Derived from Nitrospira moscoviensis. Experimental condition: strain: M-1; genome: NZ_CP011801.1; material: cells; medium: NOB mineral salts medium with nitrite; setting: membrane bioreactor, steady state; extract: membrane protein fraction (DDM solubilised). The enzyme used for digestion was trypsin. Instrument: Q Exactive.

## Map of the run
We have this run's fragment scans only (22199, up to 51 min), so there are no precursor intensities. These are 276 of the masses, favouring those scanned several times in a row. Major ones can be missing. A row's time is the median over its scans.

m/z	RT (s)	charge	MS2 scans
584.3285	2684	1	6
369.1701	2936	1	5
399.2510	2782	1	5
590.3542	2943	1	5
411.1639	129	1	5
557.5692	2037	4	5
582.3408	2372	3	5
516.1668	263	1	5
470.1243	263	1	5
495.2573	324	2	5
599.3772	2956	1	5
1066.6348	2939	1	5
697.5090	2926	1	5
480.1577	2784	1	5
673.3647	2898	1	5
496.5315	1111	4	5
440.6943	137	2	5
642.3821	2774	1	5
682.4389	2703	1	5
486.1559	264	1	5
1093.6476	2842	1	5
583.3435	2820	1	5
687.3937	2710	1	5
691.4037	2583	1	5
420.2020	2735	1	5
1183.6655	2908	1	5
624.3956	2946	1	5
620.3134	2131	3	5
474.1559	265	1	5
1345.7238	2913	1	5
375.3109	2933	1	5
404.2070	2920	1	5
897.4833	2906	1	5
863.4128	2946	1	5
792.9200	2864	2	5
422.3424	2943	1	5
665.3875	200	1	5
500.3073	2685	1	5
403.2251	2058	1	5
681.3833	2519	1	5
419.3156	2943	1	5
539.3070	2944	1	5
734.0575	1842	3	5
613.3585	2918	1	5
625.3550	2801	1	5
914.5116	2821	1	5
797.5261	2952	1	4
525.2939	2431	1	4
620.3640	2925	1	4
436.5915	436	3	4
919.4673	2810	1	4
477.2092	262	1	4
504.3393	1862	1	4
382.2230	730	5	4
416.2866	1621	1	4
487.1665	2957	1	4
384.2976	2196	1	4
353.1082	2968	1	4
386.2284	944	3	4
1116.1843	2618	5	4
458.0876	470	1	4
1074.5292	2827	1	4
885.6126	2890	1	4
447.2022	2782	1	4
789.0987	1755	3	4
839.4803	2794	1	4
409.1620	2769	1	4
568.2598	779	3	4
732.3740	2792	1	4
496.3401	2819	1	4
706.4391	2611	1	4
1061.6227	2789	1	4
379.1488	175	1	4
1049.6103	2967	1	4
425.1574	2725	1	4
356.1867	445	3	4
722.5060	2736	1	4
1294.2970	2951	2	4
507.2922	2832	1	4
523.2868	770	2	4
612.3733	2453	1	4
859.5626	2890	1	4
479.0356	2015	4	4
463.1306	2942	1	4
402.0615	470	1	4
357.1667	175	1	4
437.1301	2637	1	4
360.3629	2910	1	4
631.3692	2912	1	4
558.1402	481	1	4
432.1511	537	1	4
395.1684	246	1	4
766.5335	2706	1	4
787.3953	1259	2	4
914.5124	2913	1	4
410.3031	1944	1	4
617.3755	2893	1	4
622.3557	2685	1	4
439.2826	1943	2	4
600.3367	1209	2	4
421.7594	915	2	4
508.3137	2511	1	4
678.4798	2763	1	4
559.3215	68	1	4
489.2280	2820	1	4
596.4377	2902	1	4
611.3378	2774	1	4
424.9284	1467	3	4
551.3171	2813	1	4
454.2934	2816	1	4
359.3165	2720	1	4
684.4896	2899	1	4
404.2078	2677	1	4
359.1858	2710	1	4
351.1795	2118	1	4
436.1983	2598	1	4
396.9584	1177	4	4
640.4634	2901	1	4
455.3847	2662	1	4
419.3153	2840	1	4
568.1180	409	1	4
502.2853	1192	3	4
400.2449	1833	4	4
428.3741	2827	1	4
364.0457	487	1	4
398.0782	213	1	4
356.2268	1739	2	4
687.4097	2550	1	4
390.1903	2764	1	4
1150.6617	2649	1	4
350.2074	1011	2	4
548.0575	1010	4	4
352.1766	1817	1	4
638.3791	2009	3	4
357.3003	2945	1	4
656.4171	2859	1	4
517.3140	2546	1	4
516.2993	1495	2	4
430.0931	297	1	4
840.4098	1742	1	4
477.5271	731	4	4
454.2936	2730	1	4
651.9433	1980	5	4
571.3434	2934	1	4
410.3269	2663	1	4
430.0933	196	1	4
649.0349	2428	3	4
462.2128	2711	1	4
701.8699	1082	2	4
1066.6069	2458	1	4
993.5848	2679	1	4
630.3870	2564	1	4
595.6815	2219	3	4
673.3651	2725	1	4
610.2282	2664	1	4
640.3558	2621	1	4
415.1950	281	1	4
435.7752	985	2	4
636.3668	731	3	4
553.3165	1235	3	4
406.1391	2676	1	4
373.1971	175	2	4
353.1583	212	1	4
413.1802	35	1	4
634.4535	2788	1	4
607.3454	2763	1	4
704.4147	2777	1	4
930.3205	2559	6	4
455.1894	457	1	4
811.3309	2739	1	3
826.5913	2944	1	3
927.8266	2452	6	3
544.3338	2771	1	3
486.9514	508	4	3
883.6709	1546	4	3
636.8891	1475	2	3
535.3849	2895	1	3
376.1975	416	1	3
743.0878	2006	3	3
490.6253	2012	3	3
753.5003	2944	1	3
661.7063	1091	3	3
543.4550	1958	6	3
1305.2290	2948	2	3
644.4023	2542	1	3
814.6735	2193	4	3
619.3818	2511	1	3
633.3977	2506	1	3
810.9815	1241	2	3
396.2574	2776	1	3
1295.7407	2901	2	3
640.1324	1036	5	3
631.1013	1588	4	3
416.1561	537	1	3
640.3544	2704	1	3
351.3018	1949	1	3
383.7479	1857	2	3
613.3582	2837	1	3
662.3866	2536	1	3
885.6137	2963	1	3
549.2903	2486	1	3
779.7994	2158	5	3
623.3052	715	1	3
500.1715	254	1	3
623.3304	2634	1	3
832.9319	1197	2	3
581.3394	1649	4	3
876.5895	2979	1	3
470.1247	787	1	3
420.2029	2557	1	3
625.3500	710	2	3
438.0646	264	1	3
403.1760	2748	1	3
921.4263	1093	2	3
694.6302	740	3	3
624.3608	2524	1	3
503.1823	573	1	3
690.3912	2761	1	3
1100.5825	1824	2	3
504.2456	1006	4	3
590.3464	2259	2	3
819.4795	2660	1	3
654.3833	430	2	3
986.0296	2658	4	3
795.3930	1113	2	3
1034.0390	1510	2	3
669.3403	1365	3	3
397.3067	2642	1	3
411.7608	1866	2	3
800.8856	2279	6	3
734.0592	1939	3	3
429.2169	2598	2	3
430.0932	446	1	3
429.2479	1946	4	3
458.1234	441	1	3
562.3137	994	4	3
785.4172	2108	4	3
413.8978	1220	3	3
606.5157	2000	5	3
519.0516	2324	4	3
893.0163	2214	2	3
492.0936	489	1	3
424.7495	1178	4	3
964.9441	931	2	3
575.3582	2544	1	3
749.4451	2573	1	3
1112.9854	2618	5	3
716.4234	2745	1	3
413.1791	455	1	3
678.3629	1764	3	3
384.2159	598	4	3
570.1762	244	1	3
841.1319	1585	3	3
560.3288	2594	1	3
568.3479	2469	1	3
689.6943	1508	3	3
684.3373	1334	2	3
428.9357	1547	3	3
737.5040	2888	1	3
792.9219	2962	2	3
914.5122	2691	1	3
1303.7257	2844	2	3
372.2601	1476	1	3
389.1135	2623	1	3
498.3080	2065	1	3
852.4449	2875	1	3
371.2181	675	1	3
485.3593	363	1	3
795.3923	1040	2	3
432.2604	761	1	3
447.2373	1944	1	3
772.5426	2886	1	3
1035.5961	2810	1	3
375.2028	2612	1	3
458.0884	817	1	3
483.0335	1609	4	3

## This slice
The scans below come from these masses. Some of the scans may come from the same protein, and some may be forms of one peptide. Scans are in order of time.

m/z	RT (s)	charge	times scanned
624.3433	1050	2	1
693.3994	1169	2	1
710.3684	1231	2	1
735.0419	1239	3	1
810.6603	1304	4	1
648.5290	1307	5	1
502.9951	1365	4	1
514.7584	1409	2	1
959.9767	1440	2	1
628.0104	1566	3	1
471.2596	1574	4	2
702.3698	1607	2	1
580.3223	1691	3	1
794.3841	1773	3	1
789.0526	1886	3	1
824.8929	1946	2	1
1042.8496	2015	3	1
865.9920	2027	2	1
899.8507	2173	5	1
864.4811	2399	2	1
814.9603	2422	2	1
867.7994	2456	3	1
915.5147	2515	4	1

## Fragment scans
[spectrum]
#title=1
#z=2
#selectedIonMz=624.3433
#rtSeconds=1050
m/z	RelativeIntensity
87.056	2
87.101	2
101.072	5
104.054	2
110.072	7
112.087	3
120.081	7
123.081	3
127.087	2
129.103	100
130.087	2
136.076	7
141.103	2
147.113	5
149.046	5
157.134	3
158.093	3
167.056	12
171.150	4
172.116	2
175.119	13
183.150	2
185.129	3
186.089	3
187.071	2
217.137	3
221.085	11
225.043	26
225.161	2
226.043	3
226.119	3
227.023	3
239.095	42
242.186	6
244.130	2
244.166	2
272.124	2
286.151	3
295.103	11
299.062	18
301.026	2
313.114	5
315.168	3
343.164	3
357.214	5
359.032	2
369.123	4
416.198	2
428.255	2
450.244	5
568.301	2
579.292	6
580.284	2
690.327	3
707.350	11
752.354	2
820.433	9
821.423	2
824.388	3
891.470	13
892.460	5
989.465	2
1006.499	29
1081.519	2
Proposed peptide: LKDALQEFQR (99%)
Protein: Uncharacterized protein (NITMOv2_4135, A0A0K2GIS9)
Ions assigned:
  1006.499 y8
  175.119 y1
  891.470 y7
  707.350 y5
  820.433 y6
  120.081 F immonium
  242.186 b2
  579.292 y4
  450.244 y3
  357.214 b3
  101.072 Q immonium
  690.327 y5-NH3
  158.093 y1-NH3
  286.151 y2-NH3
  112.087 R-NH3 immonium
  315.168 KDA internal
  989.465 y8-NH3
  225.161 b2-NH3
  428.255 b4

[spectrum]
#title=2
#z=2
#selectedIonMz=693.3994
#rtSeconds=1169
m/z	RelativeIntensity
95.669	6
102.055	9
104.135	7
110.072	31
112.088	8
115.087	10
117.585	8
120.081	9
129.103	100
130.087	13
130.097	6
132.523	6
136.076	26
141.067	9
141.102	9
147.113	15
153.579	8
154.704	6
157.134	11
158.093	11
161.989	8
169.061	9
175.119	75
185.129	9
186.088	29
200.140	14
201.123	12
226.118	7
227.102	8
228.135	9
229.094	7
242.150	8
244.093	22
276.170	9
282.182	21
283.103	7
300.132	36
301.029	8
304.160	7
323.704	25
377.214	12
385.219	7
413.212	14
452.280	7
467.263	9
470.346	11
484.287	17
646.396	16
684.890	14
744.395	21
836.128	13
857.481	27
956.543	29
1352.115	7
Proposed peptide: ANNLVLDRITTR (99%)
Protein: Uncharacterized protein (NITMOv2_3422, A0A0K2GG25)
Ions assigned:
  175.119 y1
  300.132 b3
  956.543 y8-NH3
  186.088 b2
  857.481 y7-NH3
  744.395 y6-NH3
  484.287 VLDR internal
  646.396 y5
  684.890 precursor-NH3^2
  413.212 b4
  377.214 y3
  158.093 a2
  169.061 b2-NH3
  276.170 y2
  112.088 R-NH3 immonium
  385.219 a4
  283.103 b3-NH3

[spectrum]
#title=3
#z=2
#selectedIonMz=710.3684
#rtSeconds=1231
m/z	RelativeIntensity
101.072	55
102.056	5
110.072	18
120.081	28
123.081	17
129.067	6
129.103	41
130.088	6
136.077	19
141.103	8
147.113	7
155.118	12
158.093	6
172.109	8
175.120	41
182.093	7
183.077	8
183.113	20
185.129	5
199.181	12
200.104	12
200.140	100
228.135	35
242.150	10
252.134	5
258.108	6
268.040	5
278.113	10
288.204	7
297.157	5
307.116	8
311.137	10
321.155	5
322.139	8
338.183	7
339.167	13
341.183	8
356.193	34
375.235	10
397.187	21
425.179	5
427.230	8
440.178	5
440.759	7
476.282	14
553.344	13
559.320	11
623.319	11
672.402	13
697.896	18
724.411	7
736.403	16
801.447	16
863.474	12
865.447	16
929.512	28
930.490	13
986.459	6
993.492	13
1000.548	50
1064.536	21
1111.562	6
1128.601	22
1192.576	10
Proposed peptide: NLQAQELM[Oxidation]TSLR (99%)
Protein: Putative Type IV pili biogenesis protein PilQ (NITMOv2_1246, A0A0K2G9X9)
Ions assigned:
  200.140 a2
  101.072 Q immonium
  1000.548 y9-CH4SO
  175.120 y1
  228.135 b2
  356.193 b3
  929.512 y8-CH4SO
  1128.601 y10-CH4SO
  1064.536 y9
  865.447 y7
  736.403 y6
  801.447 y7-CH4SO
  476.282 y4
  672.402 y6-CH4SO
  339.167 b3-NH3
  559.320 y5-CH4SO
  623.319 y5
  375.235 y3
  427.230 b4
  338.183 b3-H2O
  288.204 y2
  158.093 y1-NH3
  102.056 E immonium

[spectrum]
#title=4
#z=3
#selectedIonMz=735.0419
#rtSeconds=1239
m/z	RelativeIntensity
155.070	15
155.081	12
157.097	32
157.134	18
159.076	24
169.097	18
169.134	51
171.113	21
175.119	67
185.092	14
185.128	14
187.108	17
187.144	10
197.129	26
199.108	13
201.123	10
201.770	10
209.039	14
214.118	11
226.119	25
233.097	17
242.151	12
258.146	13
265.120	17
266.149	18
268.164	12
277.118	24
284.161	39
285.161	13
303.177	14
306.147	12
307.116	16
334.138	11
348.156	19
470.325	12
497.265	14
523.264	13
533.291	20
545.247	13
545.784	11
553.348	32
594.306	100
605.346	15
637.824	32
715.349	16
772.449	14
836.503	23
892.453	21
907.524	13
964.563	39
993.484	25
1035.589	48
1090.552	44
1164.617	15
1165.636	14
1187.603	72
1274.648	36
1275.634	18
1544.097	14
Proposed peptide: SSMTGVGLPVSPPTSAESSKQR (90%)
Protein: Uncharacterized protein (NITMOv2_4135, A0A0K2GIS9)
Ions assigned:
  594.306 y11^2
  1187.603 y11
  175.119 y1
  1090.552 y10
  284.161 PVS internal
  1274.648 y12
  637.824 y12^2
  993.484 y9
  892.453 y8
  266.149 PVS-H2O internal
  715.349 b8-H2O
  605.346 y5
  303.177 y2
  258.146 TGV internal
  545.247 b6-H2O
  268.164 GLP internal
  545.784 y10^2
  214.118 GVG internal

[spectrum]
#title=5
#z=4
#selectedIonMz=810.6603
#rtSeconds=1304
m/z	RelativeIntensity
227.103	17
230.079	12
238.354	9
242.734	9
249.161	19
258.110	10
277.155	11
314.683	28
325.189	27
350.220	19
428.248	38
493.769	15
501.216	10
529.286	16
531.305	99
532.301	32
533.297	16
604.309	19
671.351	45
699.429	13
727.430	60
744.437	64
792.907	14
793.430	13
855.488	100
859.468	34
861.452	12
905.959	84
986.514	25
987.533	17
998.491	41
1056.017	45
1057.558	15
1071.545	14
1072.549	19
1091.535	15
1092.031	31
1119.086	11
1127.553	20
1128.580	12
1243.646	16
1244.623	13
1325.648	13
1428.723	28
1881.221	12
Proposed peptide: FRVQPVQMAADGGAPEKDNRPDDIVAGQTR isolated at M+1 (90%)
Protein: Putative Type IV pili biogenesis protein PilQ (NITMOv2_1246, A0A0K2G9X9)
Ions assigned:
  855.488 b7
  531.305 b4
  905.959 y16^2
  744.437 y7
  727.430 b6
  671.351 y12^2
  1056.017 y20^2
  998.491 y19^2
  428.248 b7^2
  859.468 y8
  1092.031 y21^2 iso1
  1428.723 b14
  314.683 b5^2
  325.189 VQP internal
  986.514 b8
  604.309 y16^3
  1072.549 y10 iso1
  227.103 PE internal
  1243.646 b11
  529.286 b9^2
  493.769 b8^2
  1091.535 y21^2
  1057.558 b9
  792.907 y14^2
  1071.545 y10
  699.429 a6
  230.079 DN internal
  258.110 AAD internal

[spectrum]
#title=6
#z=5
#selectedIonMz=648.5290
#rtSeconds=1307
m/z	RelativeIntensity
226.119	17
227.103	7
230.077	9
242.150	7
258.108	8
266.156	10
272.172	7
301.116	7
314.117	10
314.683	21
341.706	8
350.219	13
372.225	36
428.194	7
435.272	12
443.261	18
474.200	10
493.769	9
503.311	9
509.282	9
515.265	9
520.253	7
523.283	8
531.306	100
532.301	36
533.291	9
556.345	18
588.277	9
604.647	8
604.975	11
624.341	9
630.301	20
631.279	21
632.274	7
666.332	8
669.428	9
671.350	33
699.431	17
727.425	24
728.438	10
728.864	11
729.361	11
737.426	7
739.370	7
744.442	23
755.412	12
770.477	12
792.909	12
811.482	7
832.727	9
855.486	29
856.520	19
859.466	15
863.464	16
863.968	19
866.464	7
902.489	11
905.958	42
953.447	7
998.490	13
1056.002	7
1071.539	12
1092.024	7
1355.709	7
Proposed peptide: FRVQPVQMAADGGAPEKDNRPDDIVAGQTR (90%)
Protein: Putative Type IV pili biogenesis protein PilQ (NITMOv2_1246, A0A0K2G9X9)
Ions assigned:
  531.306 b4
  905.958 y16^2
  671.350 y12^2
  855.486 b7
  727.425 b6
  744.442 y7
  314.683 b5^2
  226.119 GAP internal
  699.431 a6
  859.466 y8
  998.490 y19^2
  1071.539 y10
  792.909 y14^2
  729.361 y13^2 iso1
  728.864 y13^2
  266.156 b4^2
  515.265 y5-NH3
  230.077 DGG internal
  493.769 b8^2
  503.311 a4
  258.108 AAD internal
  1056.002 y20^2
  301.116 ADGG internal

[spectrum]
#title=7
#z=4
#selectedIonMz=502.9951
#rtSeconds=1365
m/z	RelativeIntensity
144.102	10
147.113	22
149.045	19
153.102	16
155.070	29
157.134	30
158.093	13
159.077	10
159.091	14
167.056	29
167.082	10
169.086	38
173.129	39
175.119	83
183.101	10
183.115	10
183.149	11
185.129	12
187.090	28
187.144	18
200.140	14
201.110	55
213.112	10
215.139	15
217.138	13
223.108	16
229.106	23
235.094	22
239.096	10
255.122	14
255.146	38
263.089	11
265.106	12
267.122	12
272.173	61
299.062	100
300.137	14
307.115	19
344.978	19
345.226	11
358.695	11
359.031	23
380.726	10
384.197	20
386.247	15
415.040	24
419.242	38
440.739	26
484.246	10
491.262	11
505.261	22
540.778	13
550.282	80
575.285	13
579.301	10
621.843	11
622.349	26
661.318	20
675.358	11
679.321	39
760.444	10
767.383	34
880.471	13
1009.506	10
Proposed peptide: STHRGVELEASYEMFPR (99%)
Protein: TonB-dependent receptor (NITMOv2_1614, A0A0K2GAR6)
Ions assigned:
  175.119 y1
  550.282 y4
  272.173 y2
  679.321 y5
  419.242 y3
  255.146 y2-NH3
  767.383 b7
  440.739 b8^2
  505.261 b9^2
  661.318 y5-H2O
  384.197 b7^2
  540.778 b10^2
  158.093 y1-NH3
  880.471 b8
  575.285 b11-H2O^2
  1009.506 b9

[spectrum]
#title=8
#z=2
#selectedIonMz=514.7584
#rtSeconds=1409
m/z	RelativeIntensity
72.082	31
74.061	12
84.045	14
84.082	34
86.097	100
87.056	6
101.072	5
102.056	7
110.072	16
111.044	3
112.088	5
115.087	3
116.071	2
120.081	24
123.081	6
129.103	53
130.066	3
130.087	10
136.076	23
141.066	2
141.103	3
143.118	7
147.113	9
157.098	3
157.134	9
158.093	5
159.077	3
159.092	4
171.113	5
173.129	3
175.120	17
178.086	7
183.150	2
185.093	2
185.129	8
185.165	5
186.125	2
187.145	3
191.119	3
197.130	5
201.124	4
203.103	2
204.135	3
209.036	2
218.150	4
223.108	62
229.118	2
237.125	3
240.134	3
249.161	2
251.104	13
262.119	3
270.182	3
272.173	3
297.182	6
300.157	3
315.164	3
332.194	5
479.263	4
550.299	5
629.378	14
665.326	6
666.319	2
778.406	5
Proposed peptide: SYLDAFNAK (99%)
Protein: BFN domain-containing protein (NITMOv2_1764, A0A0K2GBD7)
Ions assigned:
  86.097 L/I immonium
  223.108 a2
  129.103 y1-H2O
  84.082 K-NH3 immonium
  120.081 F immonium
  136.076 Y immonium
  251.104 b2
  130.087 y1-NH3
  147.113 y1
  665.326 y6
  87.056 N immonium
  550.299 y5
  778.406 y7
  332.194 y3
  201.124 y2-NH3
  218.150 y2
  479.263 y4
  240.134 y4^2
  300.157 LDA internal
  315.164 y3-NH3
  262.119 FN internal
  229.118 LD internal

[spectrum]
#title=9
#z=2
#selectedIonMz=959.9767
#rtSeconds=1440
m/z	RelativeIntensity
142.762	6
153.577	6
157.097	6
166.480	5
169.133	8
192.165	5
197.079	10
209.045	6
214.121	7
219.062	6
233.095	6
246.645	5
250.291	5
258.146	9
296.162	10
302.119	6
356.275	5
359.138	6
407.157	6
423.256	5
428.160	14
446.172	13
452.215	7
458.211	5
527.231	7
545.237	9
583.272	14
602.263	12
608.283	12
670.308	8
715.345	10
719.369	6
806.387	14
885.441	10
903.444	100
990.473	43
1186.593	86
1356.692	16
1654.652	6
Relative to scan 4, this peptide measures about 284.17 Da lighter. Moved by the same mass: that scan's y8 to 608.283 (y6 here), y10 to 806.387 (y8 here), y11 to 903.444 (y9 here), y12 to 990.473 (y10 here).
Proposed peptide: SSMTGVGLPVSPPTSAESSK (90%)
Protein: Uncharacterized protein (NITMOv2_4135, A0A0K2GIS9)
Ions assigned:
  903.444 y9
  1186.593 y12
  990.473 y10
  1356.692 y14
  583.272 PPTSAE internal
  806.387 y8
  446.172 b5-H2O
  602.263 b7-H2O
  608.283 y6
  885.441 y9-H2O
  715.345 b8-H2O
  545.237 b6-H2O
  258.146 TGV internal
  233.095 MT internal
  407.157 b4
  157.097 GV internal
  719.369 y15-H2O^2

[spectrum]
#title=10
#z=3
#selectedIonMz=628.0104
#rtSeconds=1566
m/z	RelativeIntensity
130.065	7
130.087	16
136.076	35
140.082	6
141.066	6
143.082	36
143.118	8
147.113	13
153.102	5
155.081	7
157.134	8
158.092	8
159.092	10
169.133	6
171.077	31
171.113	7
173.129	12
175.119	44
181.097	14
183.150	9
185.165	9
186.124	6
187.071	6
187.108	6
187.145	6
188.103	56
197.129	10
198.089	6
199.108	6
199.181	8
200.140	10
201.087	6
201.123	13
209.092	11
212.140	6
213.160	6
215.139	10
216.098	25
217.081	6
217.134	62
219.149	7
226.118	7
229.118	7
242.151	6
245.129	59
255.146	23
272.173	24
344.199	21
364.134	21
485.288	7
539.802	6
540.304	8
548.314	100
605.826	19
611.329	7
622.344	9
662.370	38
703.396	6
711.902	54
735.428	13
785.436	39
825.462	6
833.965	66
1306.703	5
Proposed peptide: NTPFVLDGFRIHNVPR (99%)
Protein: TonB-dependent receptor (NITMOv2_1614, A0A0K2GAR6)
Ions assigned:
  548.314 y9^2
  833.965 y14^2
  217.134 PF-CO internal
  245.129 PF internal
  188.103 a2
  711.902 y12^2
  175.119 y1
  785.436 y13^2
  662.370 y11^2
  216.098 b2
  272.173 y2
  255.146 y2-NH3
  344.199 PFV internal
  605.826 y10^2
  181.097 TP-H2O internal
  201.123 LD-CO internal
  735.428 y6
  197.129 VP internal
  622.344 y5
  185.165 VL-CO internal
  158.092 y1-NH3
  540.304 y9-NH3^2 iso1
  171.113 TP-CO internal
  485.288 y4
  229.118 LD internal
  539.802 y9-NH3^2
  186.124 y3^2
  213.160 VL internal
  169.133 VP-CO internal
  199.108 TP internal
  198.089 b2-H2O
  703.396 y12-NH3^2
  1306.703 y11-NH3

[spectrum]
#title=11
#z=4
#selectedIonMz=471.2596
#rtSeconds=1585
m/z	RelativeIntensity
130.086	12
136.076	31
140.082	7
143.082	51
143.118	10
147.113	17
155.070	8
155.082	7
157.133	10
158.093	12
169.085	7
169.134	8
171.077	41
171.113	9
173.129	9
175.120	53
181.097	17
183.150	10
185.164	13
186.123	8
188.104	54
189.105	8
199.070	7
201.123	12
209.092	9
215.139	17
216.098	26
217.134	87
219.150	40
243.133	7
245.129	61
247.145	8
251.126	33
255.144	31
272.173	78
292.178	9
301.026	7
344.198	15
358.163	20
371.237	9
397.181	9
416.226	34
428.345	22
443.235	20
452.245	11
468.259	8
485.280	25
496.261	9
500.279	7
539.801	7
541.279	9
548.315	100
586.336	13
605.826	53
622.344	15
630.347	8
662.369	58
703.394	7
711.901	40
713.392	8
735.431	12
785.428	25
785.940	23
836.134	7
The same neutral mass as scan 10, at another charge and at about the same time. Recurring here: scan 10's y4, y5, y6, y9^2, y10^2, y11^2, y12^2 and y13^2.
Proposed peptide: NTPFVLDGFRIHNVPR (99%)
Protein: TonB-dependent receptor (NITMOv2_1614, A0A0K2GAR6)
Ions assigned:
  548.315 y9^2
  217.134 PF-CO internal
  272.173 y2
  245.129 PF internal
  662.369 y11^2
  188.104 a2
  605.826 y10^2
  175.120 y1
  711.901 y12^2
  219.150 FV-CO internal
  255.144 y2-NH3
  216.098 b2
  785.428 y13^2
  485.280 y4
  622.344 y5
  344.198 PFV internal
  735.431 y6
  158.093 y1-NH3
  371.237 y3
  541.279 b5-H2O
  189.105 a2 iso1
  186.123 y3^2
  247.145 FV internal
  468.259 y4-NH3
  539.801 y9-NH3^2
  703.394 y12-NH3^2
  199.070 b2-NH3

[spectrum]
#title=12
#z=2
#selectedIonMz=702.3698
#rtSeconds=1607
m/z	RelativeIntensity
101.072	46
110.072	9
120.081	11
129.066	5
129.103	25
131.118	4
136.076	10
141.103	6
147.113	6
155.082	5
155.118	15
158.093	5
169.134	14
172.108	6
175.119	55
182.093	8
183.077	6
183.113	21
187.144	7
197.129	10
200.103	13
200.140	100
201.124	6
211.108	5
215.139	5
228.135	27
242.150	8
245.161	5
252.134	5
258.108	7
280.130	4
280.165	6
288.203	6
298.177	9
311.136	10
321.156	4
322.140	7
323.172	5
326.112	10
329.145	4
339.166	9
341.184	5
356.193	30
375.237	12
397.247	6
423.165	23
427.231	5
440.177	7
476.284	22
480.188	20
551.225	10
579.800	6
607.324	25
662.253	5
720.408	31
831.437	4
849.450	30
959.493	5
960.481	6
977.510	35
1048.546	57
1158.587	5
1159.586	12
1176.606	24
Compared with scan 3, the neutral mass is about 16.00 Da lighter. Shared peaks include that scan's b2, b3, b4, y1, y2, y3 and y4. Moved by the same mass: scan 3's y5 to 607.324, y6 to 720.408, y7 to 849.450, y9 to 1048.546.
Proposed peptide: NLQAQELMTSLR (99%)
Protein: Putative Type IV pili biogenesis protein PilQ (NITMOv2_1246, A0A0K2G9X9)
Ions assigned:
  200.140 a2
  1048.546 y9
  175.119 y1
  101.072 Q immonium
  977.510 y8
  720.408 y6
  356.193 b3
  849.450 y7
  228.135 b2
  607.324 y5
  1176.606 y10
  476.284 y4
  183.113 SL-H2O internal
  200.103 QA internal
  1159.586 y10-NH3
  375.237 y3
  311.136 AQE-H2O internal
  339.166 b3-NH3
  242.150 LQ internal
  258.108 QE internal
  579.800 y10-H2O^2
  201.124 SL internal
  288.203 y2
  960.481 y8-NH3
  172.108 QA-CO internal
  427.231 b4
  959.493 y8-H2O
  211.108 b2-NH3
  1158.587 y10-H2O
  158.093 y1-NH3
  831.437 y7-H2O
  329.145 AQE internal

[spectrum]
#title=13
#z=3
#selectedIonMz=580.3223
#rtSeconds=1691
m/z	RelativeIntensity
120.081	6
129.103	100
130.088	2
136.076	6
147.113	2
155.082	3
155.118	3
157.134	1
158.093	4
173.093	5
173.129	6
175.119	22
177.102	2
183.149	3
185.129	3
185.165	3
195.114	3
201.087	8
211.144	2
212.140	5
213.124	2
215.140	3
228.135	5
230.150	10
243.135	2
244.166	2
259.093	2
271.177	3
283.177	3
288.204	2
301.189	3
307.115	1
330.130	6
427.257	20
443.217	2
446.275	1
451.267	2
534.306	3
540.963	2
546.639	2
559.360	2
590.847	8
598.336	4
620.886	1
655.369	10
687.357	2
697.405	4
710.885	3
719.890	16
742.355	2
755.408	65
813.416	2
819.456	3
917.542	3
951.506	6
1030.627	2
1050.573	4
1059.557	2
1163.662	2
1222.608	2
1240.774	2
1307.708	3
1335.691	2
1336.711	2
Proposed peptide: TKAEELVDRVFYIR (99%)
Protein: Putative Type IV pili biogenesis protein PilQ (NITMOv2_1246, A0A0K2G9X9)
Ions assigned:
  755.408 y12^2
  175.119 y1
  427.257 y6^2
  719.890 y11^2
  655.369 y10^2
  230.150 b2
  590.847 y9^2
  201.087 AE internal
  330.130 AEE internal
  120.081 F immonium
  951.506 y7-NH3
  136.076 Y immonium
  173.093 AE-CO internal
  212.140 b2-H2O
  1050.573 y8-NH3
  697.405 y5
  158.093 y1-NH3
  598.336 y4
  301.189 b3
  215.140 EL-CO internal
  710.885 y11-H2O^2
  271.177 y2-NH3
  534.306 y8^2
  819.456 y13^2
  283.177 b3-H2O
  213.124 b2-NH3
  451.267 y3
  546.639 y13^3
  443.217 AEEL internal
  259.093 EE internal
  288.204 y2
  243.135 EL internal
  1163.662 y9-NH3

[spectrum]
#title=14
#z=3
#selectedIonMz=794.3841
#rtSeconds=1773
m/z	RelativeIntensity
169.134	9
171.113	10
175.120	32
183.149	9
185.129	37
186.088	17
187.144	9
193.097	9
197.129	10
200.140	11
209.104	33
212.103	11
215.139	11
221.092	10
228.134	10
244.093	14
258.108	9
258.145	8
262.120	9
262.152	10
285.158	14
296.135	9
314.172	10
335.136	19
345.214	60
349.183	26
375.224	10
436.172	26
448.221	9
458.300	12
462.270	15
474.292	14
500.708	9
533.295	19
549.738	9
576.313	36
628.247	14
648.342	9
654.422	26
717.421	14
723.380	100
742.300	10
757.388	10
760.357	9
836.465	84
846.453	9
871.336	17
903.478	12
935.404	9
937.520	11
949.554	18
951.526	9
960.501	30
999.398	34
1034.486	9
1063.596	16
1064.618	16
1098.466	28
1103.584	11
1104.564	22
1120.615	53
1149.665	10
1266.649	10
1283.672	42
Proposed peptide: AHSQGM[Oxidation]NEQVYGNLLFNLSSR (99%)
Protein: TonB-dependent receptor (NITMOv2_1614, A0A0K2GAR6)
Ions assigned:
  723.380 y6
  836.465 y7
  1120.615 y10
  1283.672 y11
  576.313 y5
  999.398 b9
  209.104 b2
  175.120 y1
  1098.466 b10
  436.172 b8^2
  349.183 y3
  335.136 YGN internal
  949.554 y8
  186.088 QG internal
  871.336 b8
  1063.596 y9
  462.270 y4
  628.247 b6
  285.158 GNL internal
  244.093 NE internal
  1103.584 y10-NH3
  200.140 QV-CO internal
  221.092 YG internal
  262.152 y2
  228.134 QV internal
  742.300 b7
  1266.649 y11-NH3
  262.120 FN internal
  296.135 b3
  1034.486 y18-H2O^2
  935.404 b9-CH4SO
  549.738 b10^2
  448.221 QVYG internal
  193.097 YG-CO internal
Likely co-fragmented peptide: AADGTALAGLKTHLKGPTGVVIGYDDPVLPTK [z=4] - b3 258.108, y3 345.214, y4 458.300, y6 654.422, y10 1104.564

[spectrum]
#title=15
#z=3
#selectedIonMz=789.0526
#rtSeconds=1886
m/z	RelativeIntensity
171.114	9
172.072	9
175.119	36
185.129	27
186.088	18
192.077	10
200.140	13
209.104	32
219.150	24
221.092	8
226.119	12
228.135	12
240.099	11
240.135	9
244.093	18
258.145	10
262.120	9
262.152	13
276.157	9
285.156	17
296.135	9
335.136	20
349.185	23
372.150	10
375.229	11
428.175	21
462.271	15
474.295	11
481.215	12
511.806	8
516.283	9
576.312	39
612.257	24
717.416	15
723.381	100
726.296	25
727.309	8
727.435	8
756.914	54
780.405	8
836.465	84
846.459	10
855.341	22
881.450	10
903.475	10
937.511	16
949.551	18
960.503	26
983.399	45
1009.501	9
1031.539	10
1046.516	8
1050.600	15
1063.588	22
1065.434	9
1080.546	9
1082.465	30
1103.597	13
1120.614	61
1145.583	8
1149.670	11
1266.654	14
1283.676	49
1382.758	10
Against scan 14, the neutral mass is about 15.99 Da lighter. Shared peaks include that scan's y4, y5, y6, y7, y8, y9, y10 and y11. Moved by the same mass, divided by the ion's charge: scan 14's b6 to 612.257, b7 to 726.296, b8 to 855.341, b8^2 to 428.175, b9 to 983.399.
Proposed peptide: AHSQGMNEQVYGNLLFNLSSR (99%)
Protein: TonB-dependent receptor (NITMOv2_1614, A0A0K2GAR6)
Ions assigned:
  723.381 y6
  836.465 y7
  1120.614 y10
  1283.676 y11
  983.399 b9
  576.312 y5
  175.119 y1
  209.104 b2
  1082.465 b10
  726.296 b7
  612.257 b6
  349.185 y3
  1063.588 y9
  855.341 b8
  428.175 b8^2
  335.136 YGN internal
  244.093 NE internal
  186.088 QG internal
  949.551 y8
  285.156 GNL internal
  462.271 y4
  1266.654 y11-NH3
  1103.597 y10-NH3
  200.140 QV-CO internal
  262.152 y2
  481.215 b5
  228.135 QV internal
  1382.758 y12
  372.150 NEQ internal
  262.120 FN internal
  172.072 GN internal
  1065.434 b10-NH3
  296.135 b3
  221.092 YG internal
Likely co-fragmented peptide: ALEEPIRQIVANAGGEGSVVVEK [z=3] - b2 185.129, y2 276.157, y4 474.295, y7 717.416, y8 846.459, y9 903.475, b8 937.511, y10 960.503, y11 1031.539, b9 1050.600, y12 1145.583, b10 1149.670

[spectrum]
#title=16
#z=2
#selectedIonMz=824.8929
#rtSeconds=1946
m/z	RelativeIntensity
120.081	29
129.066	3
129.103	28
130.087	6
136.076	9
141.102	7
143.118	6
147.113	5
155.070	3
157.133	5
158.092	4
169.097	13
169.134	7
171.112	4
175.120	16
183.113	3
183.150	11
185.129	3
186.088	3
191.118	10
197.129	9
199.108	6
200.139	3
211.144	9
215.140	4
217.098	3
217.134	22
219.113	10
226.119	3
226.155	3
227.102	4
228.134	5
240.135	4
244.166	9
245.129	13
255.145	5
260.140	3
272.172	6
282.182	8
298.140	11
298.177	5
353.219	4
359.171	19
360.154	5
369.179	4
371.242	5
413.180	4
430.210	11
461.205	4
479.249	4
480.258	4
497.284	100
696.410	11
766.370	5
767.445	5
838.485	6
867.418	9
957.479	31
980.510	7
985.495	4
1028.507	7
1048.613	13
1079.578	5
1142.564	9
Proposed peptide: FDPFNAPTFDPGAPR (98%)
Protein: TonB-dependent receptor (NITMOv2_1614, A0A0K2GAR6)
Ions assigned:
  497.284 y5
  957.479 y9
  120.081 F immonium
  359.171 PFN internal
  175.120 y1
  430.210 PFNA internal
  1142.564 y11
  1028.507 y10
  272.172 y2
  360.154 b3
  255.145 y2-NH3
  158.092 y1-NH3
  479.249 y9^2
  480.258 y5-NH3
  461.205 PTFD internal
  226.119 PGA internal
Likely co-fragmented peptide: FLGVAAEEPAPAEAAPLAAPVEPVR [z=3] - y3 371.242, y6 696.410, y7 767.445, y8 838.485, b10 985.495, y10 1048.613

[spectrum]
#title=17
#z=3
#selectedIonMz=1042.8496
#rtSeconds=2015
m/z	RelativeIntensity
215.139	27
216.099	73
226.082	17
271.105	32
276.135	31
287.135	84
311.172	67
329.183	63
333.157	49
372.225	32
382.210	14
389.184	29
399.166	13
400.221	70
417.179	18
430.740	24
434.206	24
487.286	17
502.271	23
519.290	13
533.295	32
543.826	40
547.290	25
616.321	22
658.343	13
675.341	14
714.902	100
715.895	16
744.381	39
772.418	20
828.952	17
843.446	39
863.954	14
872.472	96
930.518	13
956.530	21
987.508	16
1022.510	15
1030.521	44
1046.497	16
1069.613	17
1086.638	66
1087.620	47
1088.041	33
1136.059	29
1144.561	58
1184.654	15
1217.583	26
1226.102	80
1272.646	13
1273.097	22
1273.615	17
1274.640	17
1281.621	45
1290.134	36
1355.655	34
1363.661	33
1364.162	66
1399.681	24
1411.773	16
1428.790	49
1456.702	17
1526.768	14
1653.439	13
Proposed peptide: ITNAFQYNNSNDSLDLNDLIVQTNSRR isolated at M+1 (98%)
Protein: TonB-dependent receptor (NITMOv2_1614, A0A0K2GAR6)
Ions assigned:
  714.902 y12^2
  872.472 y15^2
  287.135 TNA internal
  1226.102 y21^2
  216.099 TN internal
  400.221 b4
  311.172 b3-H2O
  1364.162 y23^2 iso1
  1086.638 y9
  329.183 b3
  1144.561 y20^2
  1428.790 y12
  333.157 NAF internal
  1281.621 y22-NH3^2
  1030.521 y18^2
  543.826 y9^2
  744.381 y6-NH3
  843.446 y7-NH3
  1290.134 y22^2
  1363.661 y23^2
  372.225 a4
  276.135 FQ internal
  1136.059 y20-NH3^2
  215.139 b2
  1217.583 y21-NH3^2
  547.290 b5
  434.206 TNAF internal
  430.740 y7^2
  616.321 y5-NH3
  956.530 y8-NH3
  772.418 y13^2
  828.952 y14^2
  1069.613 y9-NH3
  487.286 y8^2
  1411.773 y12-NH3
  1184.654 y10-NH3
  382.210 b4-H2O
  675.341 b6
  863.954 y15-NH3^2
  519.290 a5

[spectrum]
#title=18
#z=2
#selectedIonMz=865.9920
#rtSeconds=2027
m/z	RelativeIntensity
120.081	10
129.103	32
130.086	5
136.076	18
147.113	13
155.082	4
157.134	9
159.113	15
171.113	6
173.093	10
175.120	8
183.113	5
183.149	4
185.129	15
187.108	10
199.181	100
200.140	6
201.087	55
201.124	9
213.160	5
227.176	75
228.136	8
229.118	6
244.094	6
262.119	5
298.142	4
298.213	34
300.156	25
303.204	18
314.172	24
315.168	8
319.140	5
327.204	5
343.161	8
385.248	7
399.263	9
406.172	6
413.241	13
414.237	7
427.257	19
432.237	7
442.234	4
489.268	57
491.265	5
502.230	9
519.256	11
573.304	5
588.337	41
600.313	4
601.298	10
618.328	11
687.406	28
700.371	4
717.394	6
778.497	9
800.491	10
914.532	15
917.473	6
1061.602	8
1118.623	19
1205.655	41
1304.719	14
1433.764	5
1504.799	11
Proposed peptide: LIAEVSGFNIVVGEGVK (99%)
Protein: Putative Type IV pili biogenesis protein PilQ (NITMOv2_1246, A0A0K2G9X9)
Ions assigned:
  199.181 a2
  227.176 b2
  489.268 y5
  201.087 AE internal
  588.337 y6
  1205.655 y12
  298.213 b3
  129.103 y1-H2O
  687.406 y7
  300.156 AEV internal
  314.172 IAE internal
  1118.623 y11
  427.257 b4
  303.204 y3
  185.129 IA internal
  159.113 VS-CO internal
  914.532 y9
  1304.719 y13
  147.113 y1
  413.241 IAEV internal
  1504.799 y15
  173.093 AE-CO internal
  187.108 VS internal
  800.491 y8
  120.081 F immonium
  157.134 IA-CO internal
  201.124 EV-CO internal
  399.263 a4
  1061.602 y10
  343.161 VGEG internal
  228.136 NI internal
  414.237 y4-H2O
  229.118 EV internal
  406.172 SGFN internal
  244.094 GEG internal
  717.394 y14^2
  200.140 NI-CO internal
  130.086 y1-NH3
  262.119 FN internal
  327.204 NIV internal
  319.140 GFN internal
  213.160 IV internal
  1433.764 y14

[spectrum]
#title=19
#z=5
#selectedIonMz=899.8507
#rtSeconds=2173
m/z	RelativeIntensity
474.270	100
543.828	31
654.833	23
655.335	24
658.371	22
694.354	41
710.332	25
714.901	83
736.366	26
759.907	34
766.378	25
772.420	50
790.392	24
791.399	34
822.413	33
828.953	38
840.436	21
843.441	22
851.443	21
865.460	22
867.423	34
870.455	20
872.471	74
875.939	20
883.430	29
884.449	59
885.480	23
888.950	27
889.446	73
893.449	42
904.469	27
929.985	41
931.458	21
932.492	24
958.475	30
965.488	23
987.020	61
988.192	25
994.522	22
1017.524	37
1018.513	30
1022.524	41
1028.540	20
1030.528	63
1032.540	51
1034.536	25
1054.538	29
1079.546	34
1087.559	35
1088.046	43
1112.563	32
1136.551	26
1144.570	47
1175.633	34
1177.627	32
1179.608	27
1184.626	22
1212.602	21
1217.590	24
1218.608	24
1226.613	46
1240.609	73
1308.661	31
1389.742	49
Proposed peptide: INLEHEFSNGVKITNAFQYNNSNDSLDLNDLIVQTNSRR isolated at M+2 (60%); or INLEHEFSNGVKITN[Deamidated]AFQYNNSNDSLDLNDLIVQTNSRR isolated at M+1 (10%); or INLEHEFSNGVKITNAFQYNN[Deamidated]SNDSLDLNDLIVQTNSRR isolated at M+1 (5%)
Deamidation and a 13C precursor both add about 1 Da.
Protein: TonB-dependent receptor (NITMOv2_1614, A0A0K2GAR6), if the peptide is right
Ions assigned, assuming the first:
  714.901 y12^2
  872.471 y15^2
  1240.609 b11
  1030.528 y18^2
  987.020 y17^2
  884.449 b16^2
  772.420 y13^2
  1144.570 y20^2
  929.985 y16^2
  828.953 y14^2
  1087.559 y19^2
  543.828 y9^2
  883.430 b7
  736.366 b6
  1136.551 b30^3
  1217.590 b21^2
  1184.626 y10-NH3
  843.441 y7-NH3
  1212.602 a11
  840.436 b15-NH3^2
  875.939 b16-NH3^2

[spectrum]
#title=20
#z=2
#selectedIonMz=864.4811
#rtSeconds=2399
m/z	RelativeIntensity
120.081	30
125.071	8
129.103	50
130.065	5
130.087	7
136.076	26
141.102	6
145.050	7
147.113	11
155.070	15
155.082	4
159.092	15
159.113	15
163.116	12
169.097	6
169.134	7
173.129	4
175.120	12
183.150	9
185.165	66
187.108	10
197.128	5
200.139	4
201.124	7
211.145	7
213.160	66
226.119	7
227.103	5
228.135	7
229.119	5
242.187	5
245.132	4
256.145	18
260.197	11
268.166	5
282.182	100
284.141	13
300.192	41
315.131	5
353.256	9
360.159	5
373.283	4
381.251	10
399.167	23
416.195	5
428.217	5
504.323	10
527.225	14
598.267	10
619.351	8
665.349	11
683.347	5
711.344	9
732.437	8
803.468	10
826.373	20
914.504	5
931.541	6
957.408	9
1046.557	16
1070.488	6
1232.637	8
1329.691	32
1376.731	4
Proposed peptide: LVSVPWDQALDMLLK (90%)
Protein: Putative Type IV pili biogenesis protein PilQ (NITMOv2_1246, A0A0K2G9X9)
Ions assigned:
  282.182 b3-H2O
  185.165 a2
  213.160 b2
  129.103 y1-H2O
  300.192 b3
  1329.691 y11
  399.167 PWD internal
  256.145 PW-CO internal
  1046.557 y9
  159.113 VS-CO internal
  159.092 W immonium
  527.225 PWDQ internal
  284.141 PW internal
  665.349 y11^2
  147.113 y1
  260.197 y2
  381.251 b4-H2O
  187.108 VS internal
  598.267 PWDQA internal
  504.323 y4
  803.468 y7
  711.344 PWDQAL internal
  619.351 y5
  1232.637 y10
  732.437 y6
  169.134 VP-CO internal
  201.124 LD-CO internal
  130.087 y1-NH3
  169.097 VS-H2O internal
  914.504 y8-NH3
  197.128 VP internal
  360.159 LDM internal
  229.119 LD internal
  242.187 y2-H2O
  315.131 DQA internal
  428.217 DQAL internal
  373.283 y3
  245.132 ML internal

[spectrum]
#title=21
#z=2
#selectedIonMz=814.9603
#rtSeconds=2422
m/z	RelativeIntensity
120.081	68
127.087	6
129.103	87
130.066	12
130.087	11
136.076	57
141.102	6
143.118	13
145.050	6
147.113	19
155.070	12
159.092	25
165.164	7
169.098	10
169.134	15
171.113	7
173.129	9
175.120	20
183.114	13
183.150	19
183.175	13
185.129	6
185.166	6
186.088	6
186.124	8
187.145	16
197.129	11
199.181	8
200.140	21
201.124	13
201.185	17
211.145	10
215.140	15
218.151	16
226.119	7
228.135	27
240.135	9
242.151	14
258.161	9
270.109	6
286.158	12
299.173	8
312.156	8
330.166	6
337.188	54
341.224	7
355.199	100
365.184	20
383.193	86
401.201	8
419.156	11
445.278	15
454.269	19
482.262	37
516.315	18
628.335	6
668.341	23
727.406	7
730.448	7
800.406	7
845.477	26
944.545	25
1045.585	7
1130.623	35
Proposed peptide: QGTIVWVDTLANIAK (99%)
Protein: Putative Type IV pili biogenesis protein PilQ (NITMOv2_1246, A0A0K2G9X9)
Ions assigned:
  129.103 y1-H2O
  383.193 b4-NH3
  482.262 b5-NH3
  1130.623 y10
  845.477 y8
  944.545 y9
  159.092 W immonium
  668.341 b6-NH3
  200.140 y2-H2O
  147.113 y1
  516.315 y5
  218.151 y2
  445.278 y4
  201.124 y2-NH3
  130.087 y1-NH3
  299.173 LAN internal
  312.156 DTL-H2O internal
  730.448 y7
  186.088 b2
  270.109 b3-NH3
  330.166 DTL internal

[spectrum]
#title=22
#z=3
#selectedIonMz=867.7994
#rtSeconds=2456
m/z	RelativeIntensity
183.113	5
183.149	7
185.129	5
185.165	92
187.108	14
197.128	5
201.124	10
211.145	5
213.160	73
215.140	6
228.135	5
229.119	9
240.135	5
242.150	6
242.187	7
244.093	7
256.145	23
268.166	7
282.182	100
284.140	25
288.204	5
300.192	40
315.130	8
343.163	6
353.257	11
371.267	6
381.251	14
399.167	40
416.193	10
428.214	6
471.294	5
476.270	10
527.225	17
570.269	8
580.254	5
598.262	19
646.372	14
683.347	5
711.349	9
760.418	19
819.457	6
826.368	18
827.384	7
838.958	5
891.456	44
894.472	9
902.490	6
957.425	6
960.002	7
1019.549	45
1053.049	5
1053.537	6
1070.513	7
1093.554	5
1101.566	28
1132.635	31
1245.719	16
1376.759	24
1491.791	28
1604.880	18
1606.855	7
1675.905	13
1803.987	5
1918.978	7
Proposed peptide: LVSVPWDQALDMLLKMNGLGMIR isolated at M+1 (99%)
Protein: Putative Type IV pili biogenesis protein PilQ (NITMOv2_1246, A0A0K2G9X9)
Ions assigned:
  282.182 b3-H2O
  185.165 a2
  213.160 b2
  1019.549 y9
  891.456 y8
  300.192 b3
  399.167 PWD internal
  1132.635 y10
  1491.791 y13
  1101.566 y19^2
  284.140 PW internal
  1376.759 y12
  256.145 PW-CO internal
  598.262 PWDQA internal
  760.418 y7
  1604.880 y14
  527.225 PWDQ internal
  1245.719 y11
  187.108 VS internal
  381.251 b4-H2O
  646.372 y6
  1675.905 y15
  201.124 LD-CO internal
  476.270 y4
  229.119 LD internal
  711.349 PWDQAL internal
  315.130 DQA internal
  960.002 y17^2
  1918.978 y17
  242.187 LK internal
  244.093 DQ internal
  902.490 y16^2
  428.214 DQAL internal
  185.129 AL internal
  288.204 y2
  228.135 GLG internal
  1053.049 y18^2
  197.128 VP internal

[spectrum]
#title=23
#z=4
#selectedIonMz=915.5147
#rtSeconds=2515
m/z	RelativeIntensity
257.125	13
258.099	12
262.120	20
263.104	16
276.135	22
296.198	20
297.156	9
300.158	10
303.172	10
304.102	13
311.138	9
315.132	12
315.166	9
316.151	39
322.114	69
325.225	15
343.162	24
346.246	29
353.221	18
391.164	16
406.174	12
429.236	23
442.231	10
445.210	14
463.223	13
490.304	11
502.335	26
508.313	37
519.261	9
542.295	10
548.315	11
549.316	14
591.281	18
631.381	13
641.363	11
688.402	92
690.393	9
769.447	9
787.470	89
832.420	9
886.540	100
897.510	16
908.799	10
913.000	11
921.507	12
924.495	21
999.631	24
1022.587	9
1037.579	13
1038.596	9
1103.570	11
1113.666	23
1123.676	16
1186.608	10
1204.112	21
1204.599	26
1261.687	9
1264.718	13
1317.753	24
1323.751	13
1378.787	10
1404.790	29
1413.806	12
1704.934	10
Proposed peptide: ISLDFQQADITNILRLIAEVSGFNIVVGEGVKAK isolated at M+1 (75%); or ISLDFQQADITN[Deamidated]ILRLIAEVSGFNIVVGEGVKAK (15%)
Deamidation and a 13C precursor both add about 1 Da.
Protein: Putative Type IV pili biogenesis protein PilQ (NITMOv2_1246, A0A0K2G9X9)
Ions assigned, assuming the first:
  886.540 y9
  688.402 y7
  787.470 y8
  316.151 SLD internal
  1404.790 y14
  346.246 y3
  502.335 y5
  999.631 y10
  1317.753 y13
  343.162 VGEG internal
  429.236 b4
  1113.666 y11
  276.135 FQ internal
  296.198 b3-H2O
  262.120 FN internal
  391.164 DFQ internal
  263.104 DF internal
  463.223 SLDF internal
  257.125 QQ internal
  631.381 y6
  315.132 QAD internal
  921.507 b16^2
  1413.806 y27^2
  406.174 SGFN internal
  913.000 b16-NH3^2
  300.158 ADI internal
  832.420 b7

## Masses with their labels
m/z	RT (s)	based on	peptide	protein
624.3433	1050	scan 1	LKDALQEFQR	Uncharacterized protein (A0A0K2GIS9)
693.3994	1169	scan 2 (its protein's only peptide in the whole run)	ANNLVLDRITTR	Uncharacterized protein (A0A0K2GG25) (rests on one peptide)
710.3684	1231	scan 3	NLQAQELM[Oxidation]TSLR	Putative Type IV pili biogenesis protein PilQ (A0A0K2G9X9)
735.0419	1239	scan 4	SSMTGVGLPVSPPTSAESSKQR	Uncharacterized protein (A0A0K2GIS9)
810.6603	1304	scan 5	FRVQPVQMAADGGAPEKDNRPDDIVAGQTR isolated at M+1	Putative Type IV pili biogenesis protein PilQ (A0A0K2G9X9)
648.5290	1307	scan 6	FRVQPVQMAADGGAPEKDNRPDDIVAGQTR	Putative Type IV pili biogenesis protein PilQ (A0A0K2G9X9)
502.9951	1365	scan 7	STHRGVELEASYEMFPR	TonB-dependent receptor (A0A0K2GAR6)
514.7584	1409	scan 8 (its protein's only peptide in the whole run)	SYLDAFNAK	BFN domain-containing protein (A0A0K2GBD7) (rests on one peptide)
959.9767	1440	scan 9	SSMTGVGLPVSPPTSAESSK	Uncharacterized protein (A0A0K2GIS9)
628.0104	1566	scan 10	NTPFVLDGFRIHNVPR	TonB-dependent receptor (A0A0K2GAR6)
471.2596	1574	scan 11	NTPFVLDGFRIHNVPR	TonB-dependent receptor (A0A0K2GAR6)
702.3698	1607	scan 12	NLQAQELMTSLR	Putative Type IV pili biogenesis protein PilQ (A0A0K2G9X9)
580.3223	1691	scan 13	TKAEELVDRVFYIR	Putative Type IV pili biogenesis protein PilQ (A0A0K2G9X9)
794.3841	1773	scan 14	AHSQGM[Oxidation]NEQVYGNLLFNLSSR	TonB-dependent receptor (A0A0K2GAR6)
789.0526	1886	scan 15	AHSQGMNEQVYGNLLFNLSSR	TonB-dependent receptor (A0A0K2GAR6)
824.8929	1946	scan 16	FDPFNAPTFDPGAPR	TonB-dependent receptor (A0A0K2GAR6)
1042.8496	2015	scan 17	ITNAFQYNNSNDSLDLNDLIVQTNSRR isolated at M+1	TonB-dependent receptor (A0A0K2GAR6)
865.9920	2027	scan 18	LIAEVSGFNIVVGEGVK	Putative Type IV pili biogenesis protein PilQ (A0A0K2G9X9)
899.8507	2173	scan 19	INLEHEFSNGVKITNAFQYNNSNDSLDLNDLIVQTNSRR isolated at M+2 (uncertain)	TonB-dependent receptor (A0A0K2GAR6), if the peptide is right
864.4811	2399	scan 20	LVSVPWDQALDMLLK	Putative Type IV pili biogenesis protein PilQ (A0A0K2G9X9)
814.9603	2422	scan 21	QGTIVWVDTLANIAK	Putative Type IV pili biogenesis protein PilQ (A0A0K2G9X9)
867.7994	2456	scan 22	LVSVPWDQALDMLLKMNGLGMIR isolated at M+1	Putative Type IV pili biogenesis protein PilQ (A0A0K2G9X9)
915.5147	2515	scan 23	ISLDFQQADITNILRLIAEVSGFNIVVGEGVKAK isolated at M+1 (uncertain)	Putative Type IV pili biogenesis protein PilQ (A0A0K2G9X9)

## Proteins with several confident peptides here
- Scans 1, 4 and 9: 3 peptides of Uncharacterized protein (NITMOv2_4135, A0A0K2GIS9). These scans cover residues 130-161 of its 166 residues.
- Scans 3, 5, 6, 12, 13, 18, 20, 21, 22 and 23: 8 peptides of Putative Type IV pili biogenesis protein PilQ (NITMOv2_1246, A0A0K2G9X9). These scans cover residues 203-232, 238-271, 276-313 and 326-351 of its 656 residues.
- Scans 7, 10, 11, 14, 15, 16 and 17: 5 peptides of TonB-dependent receptor (NITMOv2_1614, A0A0K2GAR6). These scans cover residues 243-263, 324-350, 560-576, 599-614 and 691-705 of its 715 residues. Scan 19 may belong here too.